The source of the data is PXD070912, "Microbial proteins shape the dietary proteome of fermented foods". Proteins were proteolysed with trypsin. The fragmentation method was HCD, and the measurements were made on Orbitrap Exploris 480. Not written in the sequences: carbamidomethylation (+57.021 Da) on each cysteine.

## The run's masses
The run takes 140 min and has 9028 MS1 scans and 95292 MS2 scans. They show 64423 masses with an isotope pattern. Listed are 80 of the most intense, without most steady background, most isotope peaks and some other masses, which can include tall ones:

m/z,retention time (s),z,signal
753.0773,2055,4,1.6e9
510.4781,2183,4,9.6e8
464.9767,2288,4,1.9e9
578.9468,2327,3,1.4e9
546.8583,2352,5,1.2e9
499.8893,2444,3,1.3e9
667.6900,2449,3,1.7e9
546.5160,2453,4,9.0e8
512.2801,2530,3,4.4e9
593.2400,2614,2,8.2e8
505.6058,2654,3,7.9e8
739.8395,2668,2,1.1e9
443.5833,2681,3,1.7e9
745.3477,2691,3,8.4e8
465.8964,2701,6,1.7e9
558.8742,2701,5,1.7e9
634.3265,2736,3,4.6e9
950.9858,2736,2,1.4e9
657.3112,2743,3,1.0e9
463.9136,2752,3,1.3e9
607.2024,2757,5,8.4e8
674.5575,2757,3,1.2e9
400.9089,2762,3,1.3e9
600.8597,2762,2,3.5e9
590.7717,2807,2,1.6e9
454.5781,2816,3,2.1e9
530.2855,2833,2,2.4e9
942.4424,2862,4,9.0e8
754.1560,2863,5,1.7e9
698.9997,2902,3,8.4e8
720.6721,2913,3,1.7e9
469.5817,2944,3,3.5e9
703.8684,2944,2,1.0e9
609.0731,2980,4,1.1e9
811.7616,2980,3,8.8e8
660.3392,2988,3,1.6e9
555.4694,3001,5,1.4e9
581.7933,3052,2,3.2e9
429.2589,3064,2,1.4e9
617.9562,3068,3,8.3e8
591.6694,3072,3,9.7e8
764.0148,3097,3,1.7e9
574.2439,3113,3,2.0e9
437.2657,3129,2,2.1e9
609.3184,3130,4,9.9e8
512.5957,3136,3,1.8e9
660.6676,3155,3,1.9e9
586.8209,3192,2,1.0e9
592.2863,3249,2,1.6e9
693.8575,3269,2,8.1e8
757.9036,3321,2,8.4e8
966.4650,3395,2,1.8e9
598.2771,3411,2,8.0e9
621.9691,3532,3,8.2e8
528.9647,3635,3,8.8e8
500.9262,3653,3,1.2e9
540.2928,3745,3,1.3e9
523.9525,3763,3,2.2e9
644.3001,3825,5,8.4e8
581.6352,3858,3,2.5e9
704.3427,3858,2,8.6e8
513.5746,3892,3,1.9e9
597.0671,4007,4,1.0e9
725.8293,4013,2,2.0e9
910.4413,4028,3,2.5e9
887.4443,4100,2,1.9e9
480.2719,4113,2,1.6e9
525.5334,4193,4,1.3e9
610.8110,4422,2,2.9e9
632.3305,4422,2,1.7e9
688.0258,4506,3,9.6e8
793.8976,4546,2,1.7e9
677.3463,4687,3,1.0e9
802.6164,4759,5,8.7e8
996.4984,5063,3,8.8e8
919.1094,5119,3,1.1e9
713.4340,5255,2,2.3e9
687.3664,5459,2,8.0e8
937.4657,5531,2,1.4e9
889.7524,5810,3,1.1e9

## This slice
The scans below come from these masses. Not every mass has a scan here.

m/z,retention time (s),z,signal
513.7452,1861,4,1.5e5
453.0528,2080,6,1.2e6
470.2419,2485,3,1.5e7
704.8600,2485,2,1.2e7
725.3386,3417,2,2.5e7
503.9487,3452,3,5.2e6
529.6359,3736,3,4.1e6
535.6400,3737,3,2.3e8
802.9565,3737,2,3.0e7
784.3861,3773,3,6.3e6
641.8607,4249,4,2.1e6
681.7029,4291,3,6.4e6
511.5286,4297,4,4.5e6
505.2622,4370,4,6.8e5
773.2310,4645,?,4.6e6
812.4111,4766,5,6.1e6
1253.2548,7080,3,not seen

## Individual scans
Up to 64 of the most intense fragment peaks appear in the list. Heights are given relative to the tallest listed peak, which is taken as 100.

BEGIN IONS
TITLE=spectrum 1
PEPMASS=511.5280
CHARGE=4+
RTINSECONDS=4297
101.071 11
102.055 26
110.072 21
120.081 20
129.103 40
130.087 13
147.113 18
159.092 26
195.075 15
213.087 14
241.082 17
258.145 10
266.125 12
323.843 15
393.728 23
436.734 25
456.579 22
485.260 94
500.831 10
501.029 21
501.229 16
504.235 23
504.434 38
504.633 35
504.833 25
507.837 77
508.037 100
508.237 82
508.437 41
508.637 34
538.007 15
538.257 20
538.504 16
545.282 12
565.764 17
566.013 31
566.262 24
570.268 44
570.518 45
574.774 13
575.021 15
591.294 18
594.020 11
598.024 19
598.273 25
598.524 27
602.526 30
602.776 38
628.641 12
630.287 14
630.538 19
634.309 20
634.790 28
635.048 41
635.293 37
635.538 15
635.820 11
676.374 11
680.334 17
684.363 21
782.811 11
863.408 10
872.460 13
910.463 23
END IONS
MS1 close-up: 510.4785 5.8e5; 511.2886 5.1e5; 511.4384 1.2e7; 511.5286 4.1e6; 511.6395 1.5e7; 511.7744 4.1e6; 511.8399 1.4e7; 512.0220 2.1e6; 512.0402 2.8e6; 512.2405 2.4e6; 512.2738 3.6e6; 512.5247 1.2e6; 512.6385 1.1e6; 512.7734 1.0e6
Possible sequences: unknown

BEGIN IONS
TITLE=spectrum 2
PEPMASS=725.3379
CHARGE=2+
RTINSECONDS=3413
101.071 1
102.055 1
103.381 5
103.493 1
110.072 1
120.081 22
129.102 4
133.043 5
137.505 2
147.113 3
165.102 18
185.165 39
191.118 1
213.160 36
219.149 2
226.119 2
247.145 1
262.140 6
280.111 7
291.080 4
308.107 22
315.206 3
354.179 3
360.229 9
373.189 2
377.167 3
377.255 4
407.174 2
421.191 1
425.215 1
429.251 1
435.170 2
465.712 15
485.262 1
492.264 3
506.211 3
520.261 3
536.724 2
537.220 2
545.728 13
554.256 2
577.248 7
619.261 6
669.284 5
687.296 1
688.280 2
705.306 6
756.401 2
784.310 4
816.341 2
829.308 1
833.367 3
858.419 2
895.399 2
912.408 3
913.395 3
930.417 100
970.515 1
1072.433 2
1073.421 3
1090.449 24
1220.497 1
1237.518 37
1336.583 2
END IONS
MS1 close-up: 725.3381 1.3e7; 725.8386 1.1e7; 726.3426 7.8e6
Possible sequences:
1) LVFCPQQAEDDK [99%]
Labelled peaks: [(101.071, "Imm-Q"), (102.055, "Imm-E"), (120.081, "Imm-F"), (129.102, "y(1)-H2O"), (133.043, "Imm-C(cam)"), (147.113, "y(1)"), (185.165, "a(2)"), (213.160, "b(2)"), (219.149, "int(VF-CO)"), (226.119, "int(PQ)"), (247.145, "int(VF)"), (262.140, "y(2)"), (280.111, "int(FC-CO)"), (308.107, "int(FC)"), (354.179, "int(PQQ)"), (360.229, "b(3)"), (377.167, "y(3)"), (407.174, "int(VFC)"), (425.215, "int(PQQA)"), (465.712, "y(8)++"), (492.264, "a(4)"), (506.211, "y(4)"), (520.261, "b(4)"), (536.724, "y(9)-H2O++"), (537.220, "y(9)-NH3++"), (545.728, "y(9)++"), (554.256, "int(PQQAE)"), (577.248, "y(5)"), (619.261, "y(10)++"), (669.284, "int(PQQAED)"), (687.296, "y(6)-H2O"), (688.280, "y(6)-NH3"), (705.306, "y(6)"), (816.341, "y(7)-NH3"), (833.367, "y(7)"), (912.408, "y(8)-H2O"), (913.395, "y(8)-NH3"), (930.417, "y(8)"), (1072.433, "y(9)-H2O"), (1073.421, "y(9)-NH3"), (1090.449, "y(9)"), (1220.497, "y(10)-NH3"), (1237.518, "y(10)"), (1336.583, "y(11)")]

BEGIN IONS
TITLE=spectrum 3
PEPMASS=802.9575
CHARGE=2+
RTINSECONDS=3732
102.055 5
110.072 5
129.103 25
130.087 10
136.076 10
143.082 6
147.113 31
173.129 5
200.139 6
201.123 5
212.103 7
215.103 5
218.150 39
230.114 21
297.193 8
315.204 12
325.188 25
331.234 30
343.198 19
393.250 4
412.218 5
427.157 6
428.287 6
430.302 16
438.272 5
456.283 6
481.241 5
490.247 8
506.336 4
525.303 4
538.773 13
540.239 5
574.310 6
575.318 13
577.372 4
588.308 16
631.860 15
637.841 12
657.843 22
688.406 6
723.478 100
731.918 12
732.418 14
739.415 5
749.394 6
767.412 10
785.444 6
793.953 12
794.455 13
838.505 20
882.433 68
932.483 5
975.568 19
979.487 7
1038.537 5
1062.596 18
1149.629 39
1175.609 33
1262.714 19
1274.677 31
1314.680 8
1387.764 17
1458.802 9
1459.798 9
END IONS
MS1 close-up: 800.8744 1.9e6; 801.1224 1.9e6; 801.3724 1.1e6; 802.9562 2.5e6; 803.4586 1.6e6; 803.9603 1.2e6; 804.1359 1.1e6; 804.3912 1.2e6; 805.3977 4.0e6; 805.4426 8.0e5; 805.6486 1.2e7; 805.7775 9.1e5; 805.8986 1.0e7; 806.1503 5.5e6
Possible sequences:
1) AASILSSHDPPVVLAK [99%]
Labelled peaks: [(110.072, "Imm-H"), (129.103, "y(1)-H2O"), (130.087, "y(1)-NH3"), (143.082, "b(2)"), (147.113, "y(1)"), (200.139, "y(2)-H2O"), (201.123, "y(2)-NH3"), (212.103, "b(3)-H2O"), (218.150, "y(2)"), (230.114, "b(3)"), (315.204, "a(4)"), (325.188, "b(4)-H2O"), (331.234, "y(3)"), (343.198, "b(4)"), (393.250, "int(PPVV)"), (427.157, "int(SSHD)"), (428.287, "a(5)"), (430.302, "y(4)"), (438.272, "b(5)-H2O"), (456.283, "b(5)"), (481.241, "b(10)-H2O++"), (490.247, "b(10)++"), (506.336, "int(PPVVL)"), (525.303, "b(6)-H2O"), (538.773, "b(11)++"), (575.318, "y(11)++"), (577.372, "int(PPVVLA)"), (588.308, "b(12)++"), (631.860, "y(12)++"), (637.841, "b(13)++"), (688.406, "y(13)++"), (723.478, "y(7)"), (731.918, "y(14)++"), (732.418, "y(14)++ iso1"), (739.415, "a(8)"), (749.394, "b(8)-H2O"), (767.412, "b(8)"), (793.953, "prec-H2O++"), (794.455, "prec-H2O++ iso1"), (838.505, "y(8)"), (882.433, "b(9)"), (975.568, "y(9)"), (979.487, "b(10)"), (1062.596, "y(10)"), (1149.629, "y(11)"), (1175.609, "b(12)"), (1262.714, "y(12)"), (1274.677, "b(13)"), (1387.764, "b(14)"), (1458.802, "b(15)"), (1459.798, "b(15) iso1")]

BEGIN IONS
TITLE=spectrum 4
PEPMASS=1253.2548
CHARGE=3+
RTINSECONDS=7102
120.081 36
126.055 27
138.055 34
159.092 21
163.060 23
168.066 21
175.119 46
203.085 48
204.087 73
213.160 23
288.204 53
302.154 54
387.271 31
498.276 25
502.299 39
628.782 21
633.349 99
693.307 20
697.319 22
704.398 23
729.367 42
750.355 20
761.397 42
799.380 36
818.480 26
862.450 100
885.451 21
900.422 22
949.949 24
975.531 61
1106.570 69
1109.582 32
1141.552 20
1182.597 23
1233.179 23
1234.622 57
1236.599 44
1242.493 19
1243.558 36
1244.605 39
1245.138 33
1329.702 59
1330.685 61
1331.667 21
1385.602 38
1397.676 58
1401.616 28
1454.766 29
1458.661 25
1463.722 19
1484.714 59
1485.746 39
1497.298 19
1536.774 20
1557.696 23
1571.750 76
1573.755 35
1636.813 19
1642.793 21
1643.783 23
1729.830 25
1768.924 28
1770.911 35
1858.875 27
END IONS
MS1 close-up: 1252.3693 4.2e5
Possible sequences:
1) AMVPVDGQAENMSAGVELVESASSYQMLTQMDVLR isolated at M+1 [95%]
Labelled peaks: [(175.119, "y(1)"), (203.085, "b(2)"), (213.160, "int(LV)"), (288.204, "y(2)"), (302.154, "b(3)"), (387.271, "y(3)"), (498.276, "b(5)"), (502.299, "y(4)"), (633.349, "y(5)"), (761.397, "y(6)"), (862.450, "y(7)"), (975.531, "y(8)"), (1106.570, "y(9)"), (1141.552, "y(20)-NH3++"), (1234.622, "y(10)"), (1243.558, "b(12)"), (1397.676, "y(11)"), (1401.616, "b(14)"), (1484.714, "y(12)"), (1557.696, "b(16)"), (1571.750, "y(13)"), (1642.793, "y(14)"), (1643.783, "y(14) iso1"), (1729.830, "y(15)"), (1858.875, "y(16)")]

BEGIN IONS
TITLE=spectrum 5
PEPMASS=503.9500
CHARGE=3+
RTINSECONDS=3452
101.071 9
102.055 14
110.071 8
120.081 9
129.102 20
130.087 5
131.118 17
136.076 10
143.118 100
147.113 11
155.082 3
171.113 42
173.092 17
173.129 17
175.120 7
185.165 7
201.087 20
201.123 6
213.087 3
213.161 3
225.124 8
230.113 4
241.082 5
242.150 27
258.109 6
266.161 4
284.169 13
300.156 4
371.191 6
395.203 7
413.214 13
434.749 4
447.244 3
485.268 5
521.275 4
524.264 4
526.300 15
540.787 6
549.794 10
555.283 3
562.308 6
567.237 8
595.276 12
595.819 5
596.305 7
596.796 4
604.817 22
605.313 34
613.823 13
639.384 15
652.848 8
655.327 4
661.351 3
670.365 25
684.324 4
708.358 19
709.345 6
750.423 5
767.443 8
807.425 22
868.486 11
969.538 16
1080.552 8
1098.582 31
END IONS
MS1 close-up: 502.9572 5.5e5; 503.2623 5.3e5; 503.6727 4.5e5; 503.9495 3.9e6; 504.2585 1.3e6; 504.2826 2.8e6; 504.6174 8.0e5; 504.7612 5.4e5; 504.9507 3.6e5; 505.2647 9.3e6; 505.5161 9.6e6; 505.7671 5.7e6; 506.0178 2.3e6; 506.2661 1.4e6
Possible sequences:
1) AVLQETTQLIEHK [99%]
Labelled peaks: [(101.071, "Imm-Q"), (102.055, "Imm-E"), (110.071, "Imm-H"), (129.102, "y(1)-H2O"), (130.087, "y(1)-NH3"), (143.118, "a(2)"), (147.113, "y(1)"), (171.113, "b(2)"), (185.165, "int(VL-CO)"), (213.161, "int(VL)"), (230.113, "int(TQ)"), (242.150, "int(LQ)"), (258.109, "int(QE)"), (266.161, "y(2)-H2O"), (284.169, "y(2)"), (371.191, "int(LQE)"), (395.203, "y(3)-H2O"), (413.214, "y(3)"), (434.749, "y(7)++"), (447.244, "y(11)+++"), (485.268, "y(8)++"), (526.300, "y(4)"), (540.787, "y(9)-H2O++"), (549.794, "y(9)++"), (604.817, "y(10)-H2O++"), (605.313, "y(10)-NH3++"), (613.823, "y(10)++"), (639.384, "y(5)"), (670.365, "y(11)++"), (767.443, "y(6)"), (868.486, "y(7)"), (969.538, "y(8)"), (1098.582, "y(9)")]
Further peaks fit a co-eluting peptide: AEVIDDFAK, charge 2, m/z 504.26; its peaks: b(2) 201.087, b(3) 300.156, y(5) 595.276, y(6) 708.358, y(7) 807.425

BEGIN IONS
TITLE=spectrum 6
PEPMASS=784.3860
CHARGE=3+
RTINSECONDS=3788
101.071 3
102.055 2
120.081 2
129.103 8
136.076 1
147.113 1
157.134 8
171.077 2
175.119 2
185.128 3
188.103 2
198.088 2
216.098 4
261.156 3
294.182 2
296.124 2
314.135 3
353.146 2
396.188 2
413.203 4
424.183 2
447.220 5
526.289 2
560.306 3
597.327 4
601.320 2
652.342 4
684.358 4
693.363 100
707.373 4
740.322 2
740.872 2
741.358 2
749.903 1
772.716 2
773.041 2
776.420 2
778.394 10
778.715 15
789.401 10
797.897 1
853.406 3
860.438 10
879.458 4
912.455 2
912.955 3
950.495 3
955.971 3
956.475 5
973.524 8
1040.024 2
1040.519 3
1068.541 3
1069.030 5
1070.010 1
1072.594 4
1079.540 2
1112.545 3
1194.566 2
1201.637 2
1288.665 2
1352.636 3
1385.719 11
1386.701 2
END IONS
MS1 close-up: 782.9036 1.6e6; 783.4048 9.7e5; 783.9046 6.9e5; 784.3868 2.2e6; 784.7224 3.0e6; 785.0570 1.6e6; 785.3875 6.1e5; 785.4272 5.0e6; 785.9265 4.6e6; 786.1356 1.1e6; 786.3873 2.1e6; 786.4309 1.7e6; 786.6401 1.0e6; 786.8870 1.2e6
Possible sequences:
1) QSGPASTEIKSADEATAFIGENK [99%]
Labelled peaks: [(101.071, "a(1)"), (102.055, "Imm-E"), (120.081, "Imm-F"), (129.103, "y(1)-H2O"), (147.113, "y(1)"), (188.103, "a(2)"), (198.088, "b(2)-H2O"), (216.098, "b(2)"), (261.156, "y(2)"), (353.146, "b(4)-NH3"), (424.183, "b(5)-NH3"), (447.220, "y(4)"), (560.306, "y(5)"), (707.373, "y(6)"), (740.322, "b(8)-H2O"), (740.872, "y(14)++"), (778.715, "prec-NH3+++"), (853.406, "b(9)-H2O"), (879.458, "y(8)"), (912.455, "y(17)++"), (912.955, "y(17)++ iso1"), (950.495, "y(9)"), (955.971, "y(18)++"), (956.475, "y(18)++ iso1"), (1040.024, "y(20)++"), (1040.519, "y(20)++ iso1"), (1079.540, "y(10)"), (1194.566, "y(11)"), (1352.636, "y(13)")]

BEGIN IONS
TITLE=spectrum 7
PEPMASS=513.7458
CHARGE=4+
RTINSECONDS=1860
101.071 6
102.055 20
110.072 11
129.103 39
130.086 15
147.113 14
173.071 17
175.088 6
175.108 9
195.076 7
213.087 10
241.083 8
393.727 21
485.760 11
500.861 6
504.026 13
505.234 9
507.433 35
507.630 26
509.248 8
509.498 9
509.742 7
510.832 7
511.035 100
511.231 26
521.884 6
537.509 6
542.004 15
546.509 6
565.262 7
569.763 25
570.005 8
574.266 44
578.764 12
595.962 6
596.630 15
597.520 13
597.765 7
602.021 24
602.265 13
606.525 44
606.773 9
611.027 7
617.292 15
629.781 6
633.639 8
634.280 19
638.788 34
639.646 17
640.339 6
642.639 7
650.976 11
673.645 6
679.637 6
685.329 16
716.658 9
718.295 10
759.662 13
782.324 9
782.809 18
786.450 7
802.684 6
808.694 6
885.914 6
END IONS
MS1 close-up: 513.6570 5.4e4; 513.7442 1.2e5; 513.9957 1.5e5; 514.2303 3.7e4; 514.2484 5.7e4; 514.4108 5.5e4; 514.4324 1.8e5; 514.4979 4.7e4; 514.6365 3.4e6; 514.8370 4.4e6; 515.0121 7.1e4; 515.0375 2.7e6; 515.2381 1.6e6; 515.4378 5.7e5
Possible sequences:
1) TTM(+15.99)EKGGEYKDYSAEKAK [60%]
Labelled peaks: [(102.055, "Imm-E"), (129.103, "y(1)-H2O"), (130.086, "y(1)-NH3"), (147.113, "y(1)"), (175.108, "a(2)"), (509.248, "prec-H2O++++"), (509.498, "prec-NH3++++"), (617.292, "y(16)+++"), (650.976, "y(17)+++")]

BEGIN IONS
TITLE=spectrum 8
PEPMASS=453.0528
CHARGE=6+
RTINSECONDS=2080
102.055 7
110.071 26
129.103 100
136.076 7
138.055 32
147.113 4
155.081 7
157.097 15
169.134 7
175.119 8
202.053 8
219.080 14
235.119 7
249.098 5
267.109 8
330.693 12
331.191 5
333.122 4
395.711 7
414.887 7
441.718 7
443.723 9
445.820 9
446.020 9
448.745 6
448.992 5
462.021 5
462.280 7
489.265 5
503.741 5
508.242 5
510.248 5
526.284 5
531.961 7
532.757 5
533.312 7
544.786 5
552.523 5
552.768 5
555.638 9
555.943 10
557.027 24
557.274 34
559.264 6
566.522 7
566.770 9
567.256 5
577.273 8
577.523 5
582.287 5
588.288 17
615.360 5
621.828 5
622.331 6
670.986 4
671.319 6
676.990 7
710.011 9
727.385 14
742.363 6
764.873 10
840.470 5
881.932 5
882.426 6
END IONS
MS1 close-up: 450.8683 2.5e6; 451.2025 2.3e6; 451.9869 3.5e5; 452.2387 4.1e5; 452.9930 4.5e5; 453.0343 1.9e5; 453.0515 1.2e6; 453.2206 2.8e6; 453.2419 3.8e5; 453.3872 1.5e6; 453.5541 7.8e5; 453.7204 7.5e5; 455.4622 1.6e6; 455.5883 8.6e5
Possible sequences:
1) GVAM(+15.99)NPVEHPHGGGN(+0.98)HQHIGHASTVR [75%]
2) GVAMNP(+15.99)VEHPHGGGN(+0.98)HQHIGHASTVR [5%]
Labelled peaks for the first candidate: [(102.055, "Imm-E"), (110.071, "Imm-H"), (129.103, "a(2)"), (157.097, "b(2)"), (175.119, "y(1)"), (219.080, "int(AM(+15.99))"), (235.119, "int(HP)"), (249.098, "int(EH-H2O)"), (267.109, "int(EH)"), (333.122, "int(AM(+15.99)N)"), (414.887, "y(11)+++"), (489.265, "y(9)++"), (510.248, "y(15)+++"), (544.786, "y(10)-NH3++"), (588.288, "y(17)+++"), (621.828, "y(11)++"), (622.331, "y(11)++ iso1"), (676.990, "y(19)+++"), (710.011, "y(20)+++"), (727.385, "y(7)"), (742.363, "y(21)+++"), (764.873, "y(15)++"), (840.470, "y(8)"), (881.932, "y(17)++"), (882.426, "y(17)++ iso1")]

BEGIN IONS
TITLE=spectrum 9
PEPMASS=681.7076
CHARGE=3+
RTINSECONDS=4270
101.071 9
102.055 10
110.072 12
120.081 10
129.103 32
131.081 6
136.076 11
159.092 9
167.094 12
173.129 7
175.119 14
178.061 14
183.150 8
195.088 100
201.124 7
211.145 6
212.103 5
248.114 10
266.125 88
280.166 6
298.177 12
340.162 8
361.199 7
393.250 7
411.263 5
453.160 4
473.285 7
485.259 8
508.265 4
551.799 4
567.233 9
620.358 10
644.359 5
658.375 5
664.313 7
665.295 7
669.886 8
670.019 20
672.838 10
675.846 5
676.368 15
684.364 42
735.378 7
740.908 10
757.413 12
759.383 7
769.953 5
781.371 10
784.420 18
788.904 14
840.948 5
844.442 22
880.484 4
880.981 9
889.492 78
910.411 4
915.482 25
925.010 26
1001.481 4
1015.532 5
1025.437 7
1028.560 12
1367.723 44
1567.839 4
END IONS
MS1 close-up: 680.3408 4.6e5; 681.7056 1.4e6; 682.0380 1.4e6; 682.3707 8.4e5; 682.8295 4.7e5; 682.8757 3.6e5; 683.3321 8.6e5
Possible sequences:
1) GHAPISLPNQLASHFGLQR [99%]
Labelled peaks: [(101.071, "Imm-Q"), (110.072, "Imm-H"), (120.081, "Imm-F"), (167.094, "a(2)"), (173.129, "int(IS-CO)"), (175.119, "y(1)"), (183.150, "int(PI-CO)"), (195.088, "b(2)"), (201.124, "int(IS)"), (211.145, "int(PI)"), (212.103, "int(PN)"), (248.114, "b(3)-H2O"), (266.125, "b(3)"), (280.166, "int(PIS-H2O)"), (298.177, "int(PIS)"), (340.162, "int(PNQ)"), (411.263, "int(PISL)"), (473.285, "y(4)"), (508.265, "b(10)++"), (620.358, "y(5)"), (658.375, "b(7)-H2O"), (675.846, "y(12)-NH3++"), (684.364, "y(12)++"), (740.908, "y(13)++"), (757.413, "y(6)"), (784.420, "y(14)++"), (844.442, "y(7)"), (880.484, "y(16)-H2O++"), (880.981, "y(16)-NH3++"), (889.492, "y(16)++"), (915.482, "y(8)"), (925.010, "y(17)++"), (1015.532, "b(10)"), (1028.560, "y(9)"), (1367.723, "y(12)"), (1567.839, "y(14)")]

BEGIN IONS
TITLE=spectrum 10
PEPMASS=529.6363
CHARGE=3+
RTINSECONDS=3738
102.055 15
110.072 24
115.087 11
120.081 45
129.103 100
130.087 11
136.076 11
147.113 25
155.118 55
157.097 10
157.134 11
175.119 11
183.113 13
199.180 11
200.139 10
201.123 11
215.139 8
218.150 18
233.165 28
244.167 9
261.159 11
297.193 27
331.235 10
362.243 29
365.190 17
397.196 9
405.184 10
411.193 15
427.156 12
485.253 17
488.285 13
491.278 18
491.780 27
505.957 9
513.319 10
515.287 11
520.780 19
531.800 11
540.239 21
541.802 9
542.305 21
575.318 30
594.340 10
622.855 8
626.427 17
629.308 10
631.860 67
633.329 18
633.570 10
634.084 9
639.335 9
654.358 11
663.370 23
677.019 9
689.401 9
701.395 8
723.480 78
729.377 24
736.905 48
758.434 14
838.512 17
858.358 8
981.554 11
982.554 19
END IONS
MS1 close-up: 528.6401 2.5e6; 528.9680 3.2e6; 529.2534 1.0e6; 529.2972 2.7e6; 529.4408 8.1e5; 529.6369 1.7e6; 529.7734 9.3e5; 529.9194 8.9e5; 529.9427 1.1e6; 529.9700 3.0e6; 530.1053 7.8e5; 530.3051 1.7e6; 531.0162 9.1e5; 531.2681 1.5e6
Compared with scan 3, the neutral mass is about 18.01 Da lighter. The peaks in common include that scan's y(1), y(2), y(3), y(7), y(8), y(11)++ and y(12)++.
Possible sequences:
1) AAS(-18.01)ILSSHDPPVVLAK [85%]
Labelled peaks: [(110.072, "Imm-H"), (115.087, "a(2)"), (129.103, "y(1)-H2O"), (130.087, "y(1)-NH3"), (147.113, "y(1)"), (200.139, "y(2)-H2O"), (201.123, "y(2)-NH3"), (218.150, "y(2)"), (331.235, "y(3)"), (362.243, "y(7)++"), (427.156, "int(SSHD)"), (488.285, "y(9)++"), (505.957, "y(15)+++"), (531.800, "y(10)++"), (575.318, "y(11)++"), (622.855, "y(12)-H2O++"), (626.427, "y(6)"), (631.860, "y(12)++"), (723.480, "y(7)"), (758.434, "y(15)++"), (838.512, "y(8)")]

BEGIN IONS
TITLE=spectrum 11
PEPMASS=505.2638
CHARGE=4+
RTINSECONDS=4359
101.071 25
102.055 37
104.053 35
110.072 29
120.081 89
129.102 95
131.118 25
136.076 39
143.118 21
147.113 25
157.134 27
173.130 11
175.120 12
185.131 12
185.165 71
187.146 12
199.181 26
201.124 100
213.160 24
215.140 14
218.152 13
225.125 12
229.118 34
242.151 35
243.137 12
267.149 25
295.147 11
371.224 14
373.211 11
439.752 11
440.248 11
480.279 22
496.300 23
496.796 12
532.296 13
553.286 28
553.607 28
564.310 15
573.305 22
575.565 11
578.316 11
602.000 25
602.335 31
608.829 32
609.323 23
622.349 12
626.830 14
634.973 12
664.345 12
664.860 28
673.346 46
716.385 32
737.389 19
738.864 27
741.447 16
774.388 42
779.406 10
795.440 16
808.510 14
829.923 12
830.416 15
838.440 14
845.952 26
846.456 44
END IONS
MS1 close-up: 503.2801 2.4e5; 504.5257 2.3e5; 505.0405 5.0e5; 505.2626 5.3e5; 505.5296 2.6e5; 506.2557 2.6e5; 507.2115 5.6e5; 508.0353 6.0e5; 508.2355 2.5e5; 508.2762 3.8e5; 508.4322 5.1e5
Possible sequences:
1) DLIQAMEAADVKNRWEK isolated at M+1 [99%]
Labelled peaks: [(101.071, "Imm-Q"), (102.055, "Imm-E"), (104.053, "Imm-M"), (129.102, "y(1)-H2O"), (147.113, "y(1)"), (201.124, "a(2)"), (229.118, "b(2)"), (480.279, "y(7)++"), (564.310, "y(9)-H2O++"), (573.305, "y(9)++"), (608.829, "y(10)++"), (664.345, "y(11)-H2O++"), (673.346, "y(11)++"), (738.864, "y(12)++"), (774.388, "y(13)++")]

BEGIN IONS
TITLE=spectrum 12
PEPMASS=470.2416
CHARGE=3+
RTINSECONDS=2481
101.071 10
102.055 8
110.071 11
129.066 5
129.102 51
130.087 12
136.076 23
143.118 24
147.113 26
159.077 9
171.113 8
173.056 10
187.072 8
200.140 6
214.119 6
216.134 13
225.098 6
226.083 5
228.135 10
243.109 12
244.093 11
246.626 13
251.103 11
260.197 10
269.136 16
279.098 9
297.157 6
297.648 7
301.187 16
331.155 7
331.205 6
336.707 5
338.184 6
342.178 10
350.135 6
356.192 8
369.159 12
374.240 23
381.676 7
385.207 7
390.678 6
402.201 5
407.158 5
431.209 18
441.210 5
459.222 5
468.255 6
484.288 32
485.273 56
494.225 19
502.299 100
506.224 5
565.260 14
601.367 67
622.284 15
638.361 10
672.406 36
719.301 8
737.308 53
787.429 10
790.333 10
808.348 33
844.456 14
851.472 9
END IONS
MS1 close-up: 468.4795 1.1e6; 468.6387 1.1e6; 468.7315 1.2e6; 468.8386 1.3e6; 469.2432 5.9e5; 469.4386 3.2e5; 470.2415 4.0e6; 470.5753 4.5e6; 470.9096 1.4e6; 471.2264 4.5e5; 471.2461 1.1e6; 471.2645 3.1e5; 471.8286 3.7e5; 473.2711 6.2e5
Possible sequences:
1) SKDYAGDAVQNIK [99%]
Labelled peaks: [(101.071, "Imm-Q"), (129.066, "int(AG)"), (129.102, "y(1)-H2O"), (130.087, "y(1)-NH3"), (136.076, "Imm-Y"), (143.118, "int(AV-CO)"), (147.113, "y(1)"), (159.077, "int(DA-CO)"), (171.113, "int(AV)"), (173.056, "int(GD)"), (187.072, "int(DA)"), (200.140, "int(VQ-CO)"), (216.134, "b(2)"), (228.135, "int(VQ)"), (243.109, "int(QN)"), (244.093, "int(AGD)"), (251.103, "int(DY-CO)"), (260.197, "y(2)"), (279.098, "int(DY)"), (301.187, "y(5)++"), (336.707, "y(6)++"), (342.178, "int(VQN)"), (350.135, "int(DYA)"), (356.192, "int(QNI)"), (369.159, "b(7)++"), (374.240, "y(3)"), (407.158, "int(DYAG)"), (484.288, "y(4)-H2O"), (485.273, "y(4)-NH3"), (494.225, "b(4)"), (502.299, "y(4)"), (565.260, "b(5)"), (601.367, "y(5)"), (622.284, "b(6)"), (672.406, "y(6)"), (719.301, "b(7)-H2O"), (737.308, "b(7)"), (787.429, "y(7)"), (790.333, "b(8)-H2O"), (808.348, "b(8)"), (844.456, "y(8)")]

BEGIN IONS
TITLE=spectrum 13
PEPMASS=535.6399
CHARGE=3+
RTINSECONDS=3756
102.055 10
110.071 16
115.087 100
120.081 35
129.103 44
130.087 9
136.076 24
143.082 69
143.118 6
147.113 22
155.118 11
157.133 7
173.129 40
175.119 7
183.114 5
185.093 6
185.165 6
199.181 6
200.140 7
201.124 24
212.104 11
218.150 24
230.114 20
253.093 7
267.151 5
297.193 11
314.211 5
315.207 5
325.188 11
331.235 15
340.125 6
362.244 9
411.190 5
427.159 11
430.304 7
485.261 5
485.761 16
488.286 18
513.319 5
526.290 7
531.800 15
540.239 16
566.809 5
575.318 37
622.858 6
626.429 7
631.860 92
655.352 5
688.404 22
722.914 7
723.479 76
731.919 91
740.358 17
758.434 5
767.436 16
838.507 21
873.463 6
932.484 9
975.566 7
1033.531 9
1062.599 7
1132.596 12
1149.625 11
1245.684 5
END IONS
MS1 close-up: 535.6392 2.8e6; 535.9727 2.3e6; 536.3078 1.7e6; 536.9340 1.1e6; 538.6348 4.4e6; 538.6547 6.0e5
The same neutral mass as scan 3, at another charge and at about the same time. Shared peaks include scan 3's y(8), y(9), y(10), y(11), y(11)++, y(12)++, y(13)++ and y(14)++.
Possible sequences:
1) AASILSSHDPPVVLAK [99%]
Labelled peaks: [(110.071, "Imm-H"), (115.087, "a(2)"), (129.103, "y(1)-H2O"), (130.087, "y(1)-NH3"), (143.082, "b(2)"), (147.113, "y(1)"), (200.140, "y(2)-H2O"), (201.124, "y(2)-NH3"), (212.104, "b(3)-H2O"), (218.150, "y(2)"), (230.114, "b(3)"), (253.093, "int(HD)"), (314.211, "y(3)-NH3"), (325.188, "b(4)-H2O"), (331.235, "y(3)"), (340.125, "int(SHD)"), (362.244, "y(7)++"), (427.159, "int(SSHD)"), (430.304, "y(4)"), (488.286, "y(9)++"), (531.800, "y(10)++"), (566.809, "y(11)-NH3++"), (575.318, "y(11)++"), (622.858, "y(12)-H2O++"), (626.429, "y(6)"), (631.860, "y(12)++"), (688.404, "y(13)++"), (722.914, "y(14)-H2O++"), (723.479, "y(7)"), (731.919, "y(14)++"), (758.434, "y(15)-H2O++"), (767.436, "y(15)++"), (838.507, "y(8)"), (975.566, "y(9)"), (1062.599, "y(10)"), (1132.596, "y(11)-NH3"), (1149.625, "y(11)"), (1245.684, "y(12)-NH3")]

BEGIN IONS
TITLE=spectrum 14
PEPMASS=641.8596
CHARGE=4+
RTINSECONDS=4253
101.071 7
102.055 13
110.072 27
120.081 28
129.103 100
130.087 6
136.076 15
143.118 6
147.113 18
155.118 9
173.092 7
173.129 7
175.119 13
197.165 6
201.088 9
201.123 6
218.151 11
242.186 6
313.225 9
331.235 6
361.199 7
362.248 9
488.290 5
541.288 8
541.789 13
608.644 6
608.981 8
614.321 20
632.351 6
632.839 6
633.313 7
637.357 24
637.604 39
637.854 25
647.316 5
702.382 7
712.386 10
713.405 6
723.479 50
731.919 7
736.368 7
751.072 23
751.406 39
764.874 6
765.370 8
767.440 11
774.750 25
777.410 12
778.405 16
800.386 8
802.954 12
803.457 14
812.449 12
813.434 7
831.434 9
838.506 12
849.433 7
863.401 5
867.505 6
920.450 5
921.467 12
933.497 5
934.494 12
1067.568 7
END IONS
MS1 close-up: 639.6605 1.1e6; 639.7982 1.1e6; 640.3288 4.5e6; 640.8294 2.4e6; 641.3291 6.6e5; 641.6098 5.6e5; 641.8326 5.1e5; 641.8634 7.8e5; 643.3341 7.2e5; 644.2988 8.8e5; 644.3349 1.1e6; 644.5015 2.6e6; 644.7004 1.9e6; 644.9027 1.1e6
Possible sequences:
1) KLAPEYEKAASILSSHDPPVVLAK isolated at M+1 [99%]
Labelled peaks: [(102.055, "Imm-E"), (110.072, "Imm-H"), (129.103, "y(1)-H2O"), (130.087, "y(1)-NH3"), (136.076, "Imm-Y"), (147.113, "y(1)"), (201.123, "y(2)-NH3"), (218.151, "y(2)"), (242.186, "b(2)"), (313.225, "b(3)"), (331.235, "y(3)"), (362.248, "y(7)++"), (488.290, "y(9)++"), (614.321, "b(17)+++"), (637.357, "prec-NH3++++"), (637.604, "prec-NH3++++ iso1"), (637.854, "prec-NH3++++ iso2"), (702.382, "b(6)"), (723.479, "y(7)"), (731.919, "y(14)++"), (751.072, "y(21)+++"), (751.406, "y(21)+++ iso1"), (767.440, "y(15)++"), (774.750, "y(22)+++"), (802.954, "y(16)++"), (803.457, "y(16)++ iso1"), (812.449, "y(23)+++"), (831.434, "b(7)"), (838.506, "y(8)"), (1067.568, "b(20)++")]

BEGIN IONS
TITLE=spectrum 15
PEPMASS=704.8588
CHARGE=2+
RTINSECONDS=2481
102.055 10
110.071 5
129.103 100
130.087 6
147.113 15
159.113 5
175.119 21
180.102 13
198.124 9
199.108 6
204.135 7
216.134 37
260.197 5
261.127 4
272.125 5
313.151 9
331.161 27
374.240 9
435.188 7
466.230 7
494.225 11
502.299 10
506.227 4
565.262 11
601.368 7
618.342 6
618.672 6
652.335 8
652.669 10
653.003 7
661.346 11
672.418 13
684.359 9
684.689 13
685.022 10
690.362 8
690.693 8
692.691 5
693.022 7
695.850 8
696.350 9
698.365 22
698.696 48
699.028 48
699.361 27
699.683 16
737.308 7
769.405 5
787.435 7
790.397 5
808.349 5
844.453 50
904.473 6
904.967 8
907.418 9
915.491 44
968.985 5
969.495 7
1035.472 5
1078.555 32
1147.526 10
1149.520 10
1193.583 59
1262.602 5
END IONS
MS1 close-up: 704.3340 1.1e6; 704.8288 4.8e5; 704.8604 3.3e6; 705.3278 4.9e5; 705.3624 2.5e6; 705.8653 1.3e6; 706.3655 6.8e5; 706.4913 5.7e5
Same neutral mass as scan 12, at another charge and at about the same time. The peaks in common include that scan's b(8), y(1), y(2), y(3), y(4), y(5), y(7) and y(8).
Possible sequences:
1) SKDYAGDAVQNIK [99%]
Labelled peaks: [(129.103, "y(1)-H2O"), (130.087, "y(1)-NH3"), (147.113, "y(1)"), (198.124, "b(2)-H2O"), (199.108, "b(2)-NH3"), (216.134, "b(2)"), (260.197, "y(2)"), (313.151, "b(3)-H2O"), (331.161, "b(3)"), (374.240, "y(3)"), (466.230, "a(4)"), (494.225, "b(4)"), (502.299, "y(4)"), (565.262, "b(5)"), (601.368, "y(5)"), (652.335, "y(12)-H2O++"), (661.346, "y(12)++"), (695.850, "prec-H2O++"), (696.350, "prec-NH3++"), (737.308, "b(7)"), (787.435, "y(7)"), (808.349, "b(8)"), (844.453, "y(8)"), (907.418, "b(9)"), (915.491, "y(9)"), (1035.472, "b(10)"), (1078.555, "y(10)"), (1149.520, "b(11)"), (1193.583, "y(11)"), (1262.602, "b(12)")]

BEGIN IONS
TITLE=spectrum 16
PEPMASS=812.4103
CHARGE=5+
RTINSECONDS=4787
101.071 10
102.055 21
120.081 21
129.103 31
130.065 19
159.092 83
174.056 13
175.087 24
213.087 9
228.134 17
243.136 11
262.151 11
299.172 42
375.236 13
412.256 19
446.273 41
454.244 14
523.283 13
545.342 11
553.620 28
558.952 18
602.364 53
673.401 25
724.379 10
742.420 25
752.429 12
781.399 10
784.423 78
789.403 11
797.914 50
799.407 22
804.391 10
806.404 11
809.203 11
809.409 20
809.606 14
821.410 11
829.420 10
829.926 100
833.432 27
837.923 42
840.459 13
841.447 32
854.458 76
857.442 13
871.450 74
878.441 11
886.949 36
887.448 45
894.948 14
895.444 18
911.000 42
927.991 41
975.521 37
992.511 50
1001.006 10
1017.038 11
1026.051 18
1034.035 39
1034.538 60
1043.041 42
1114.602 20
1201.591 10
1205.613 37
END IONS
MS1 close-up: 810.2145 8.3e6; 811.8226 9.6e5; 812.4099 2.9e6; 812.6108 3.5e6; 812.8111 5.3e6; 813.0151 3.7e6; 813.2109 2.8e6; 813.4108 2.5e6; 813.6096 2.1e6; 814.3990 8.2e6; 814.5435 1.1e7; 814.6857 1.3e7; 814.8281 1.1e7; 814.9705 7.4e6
Possible sequences: unassigned

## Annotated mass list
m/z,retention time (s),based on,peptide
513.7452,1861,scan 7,TTM(+15.99)EKGGEYKDYSAEKAK (uncertain)
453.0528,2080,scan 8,GVAM(+15.99)NPVEHPHGGGN(+0.98)HQHIGHASTVR (site uncertain)
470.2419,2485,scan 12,SKDYAGDAVQNIK
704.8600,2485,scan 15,SKDYAGDAVQNIK
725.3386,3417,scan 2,LVFCPQQAEDDK
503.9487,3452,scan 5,AVLQETTQLIEHK
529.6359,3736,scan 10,AAS(-18.01)ILSSHDPPVVLAK
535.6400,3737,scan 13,AASILSSHDPPVVLAK
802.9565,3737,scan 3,AASILSSHDPPVVLAK
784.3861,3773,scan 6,QSGPASTEIKSADEATAFIGENK
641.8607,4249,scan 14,KLAPEYEKAASILSSHDPPVVLAK isolated at M+1
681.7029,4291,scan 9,GHAPISLPNQLASHFGLQR
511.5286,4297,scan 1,not assigned
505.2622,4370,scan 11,DLIQAMEAADVKNRWEK isolated at M+1
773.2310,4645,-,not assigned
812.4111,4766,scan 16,not assigned
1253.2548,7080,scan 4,AMVPVDGQAENMSAGVELVESASSYQMLTQMDVLR isolated at M+1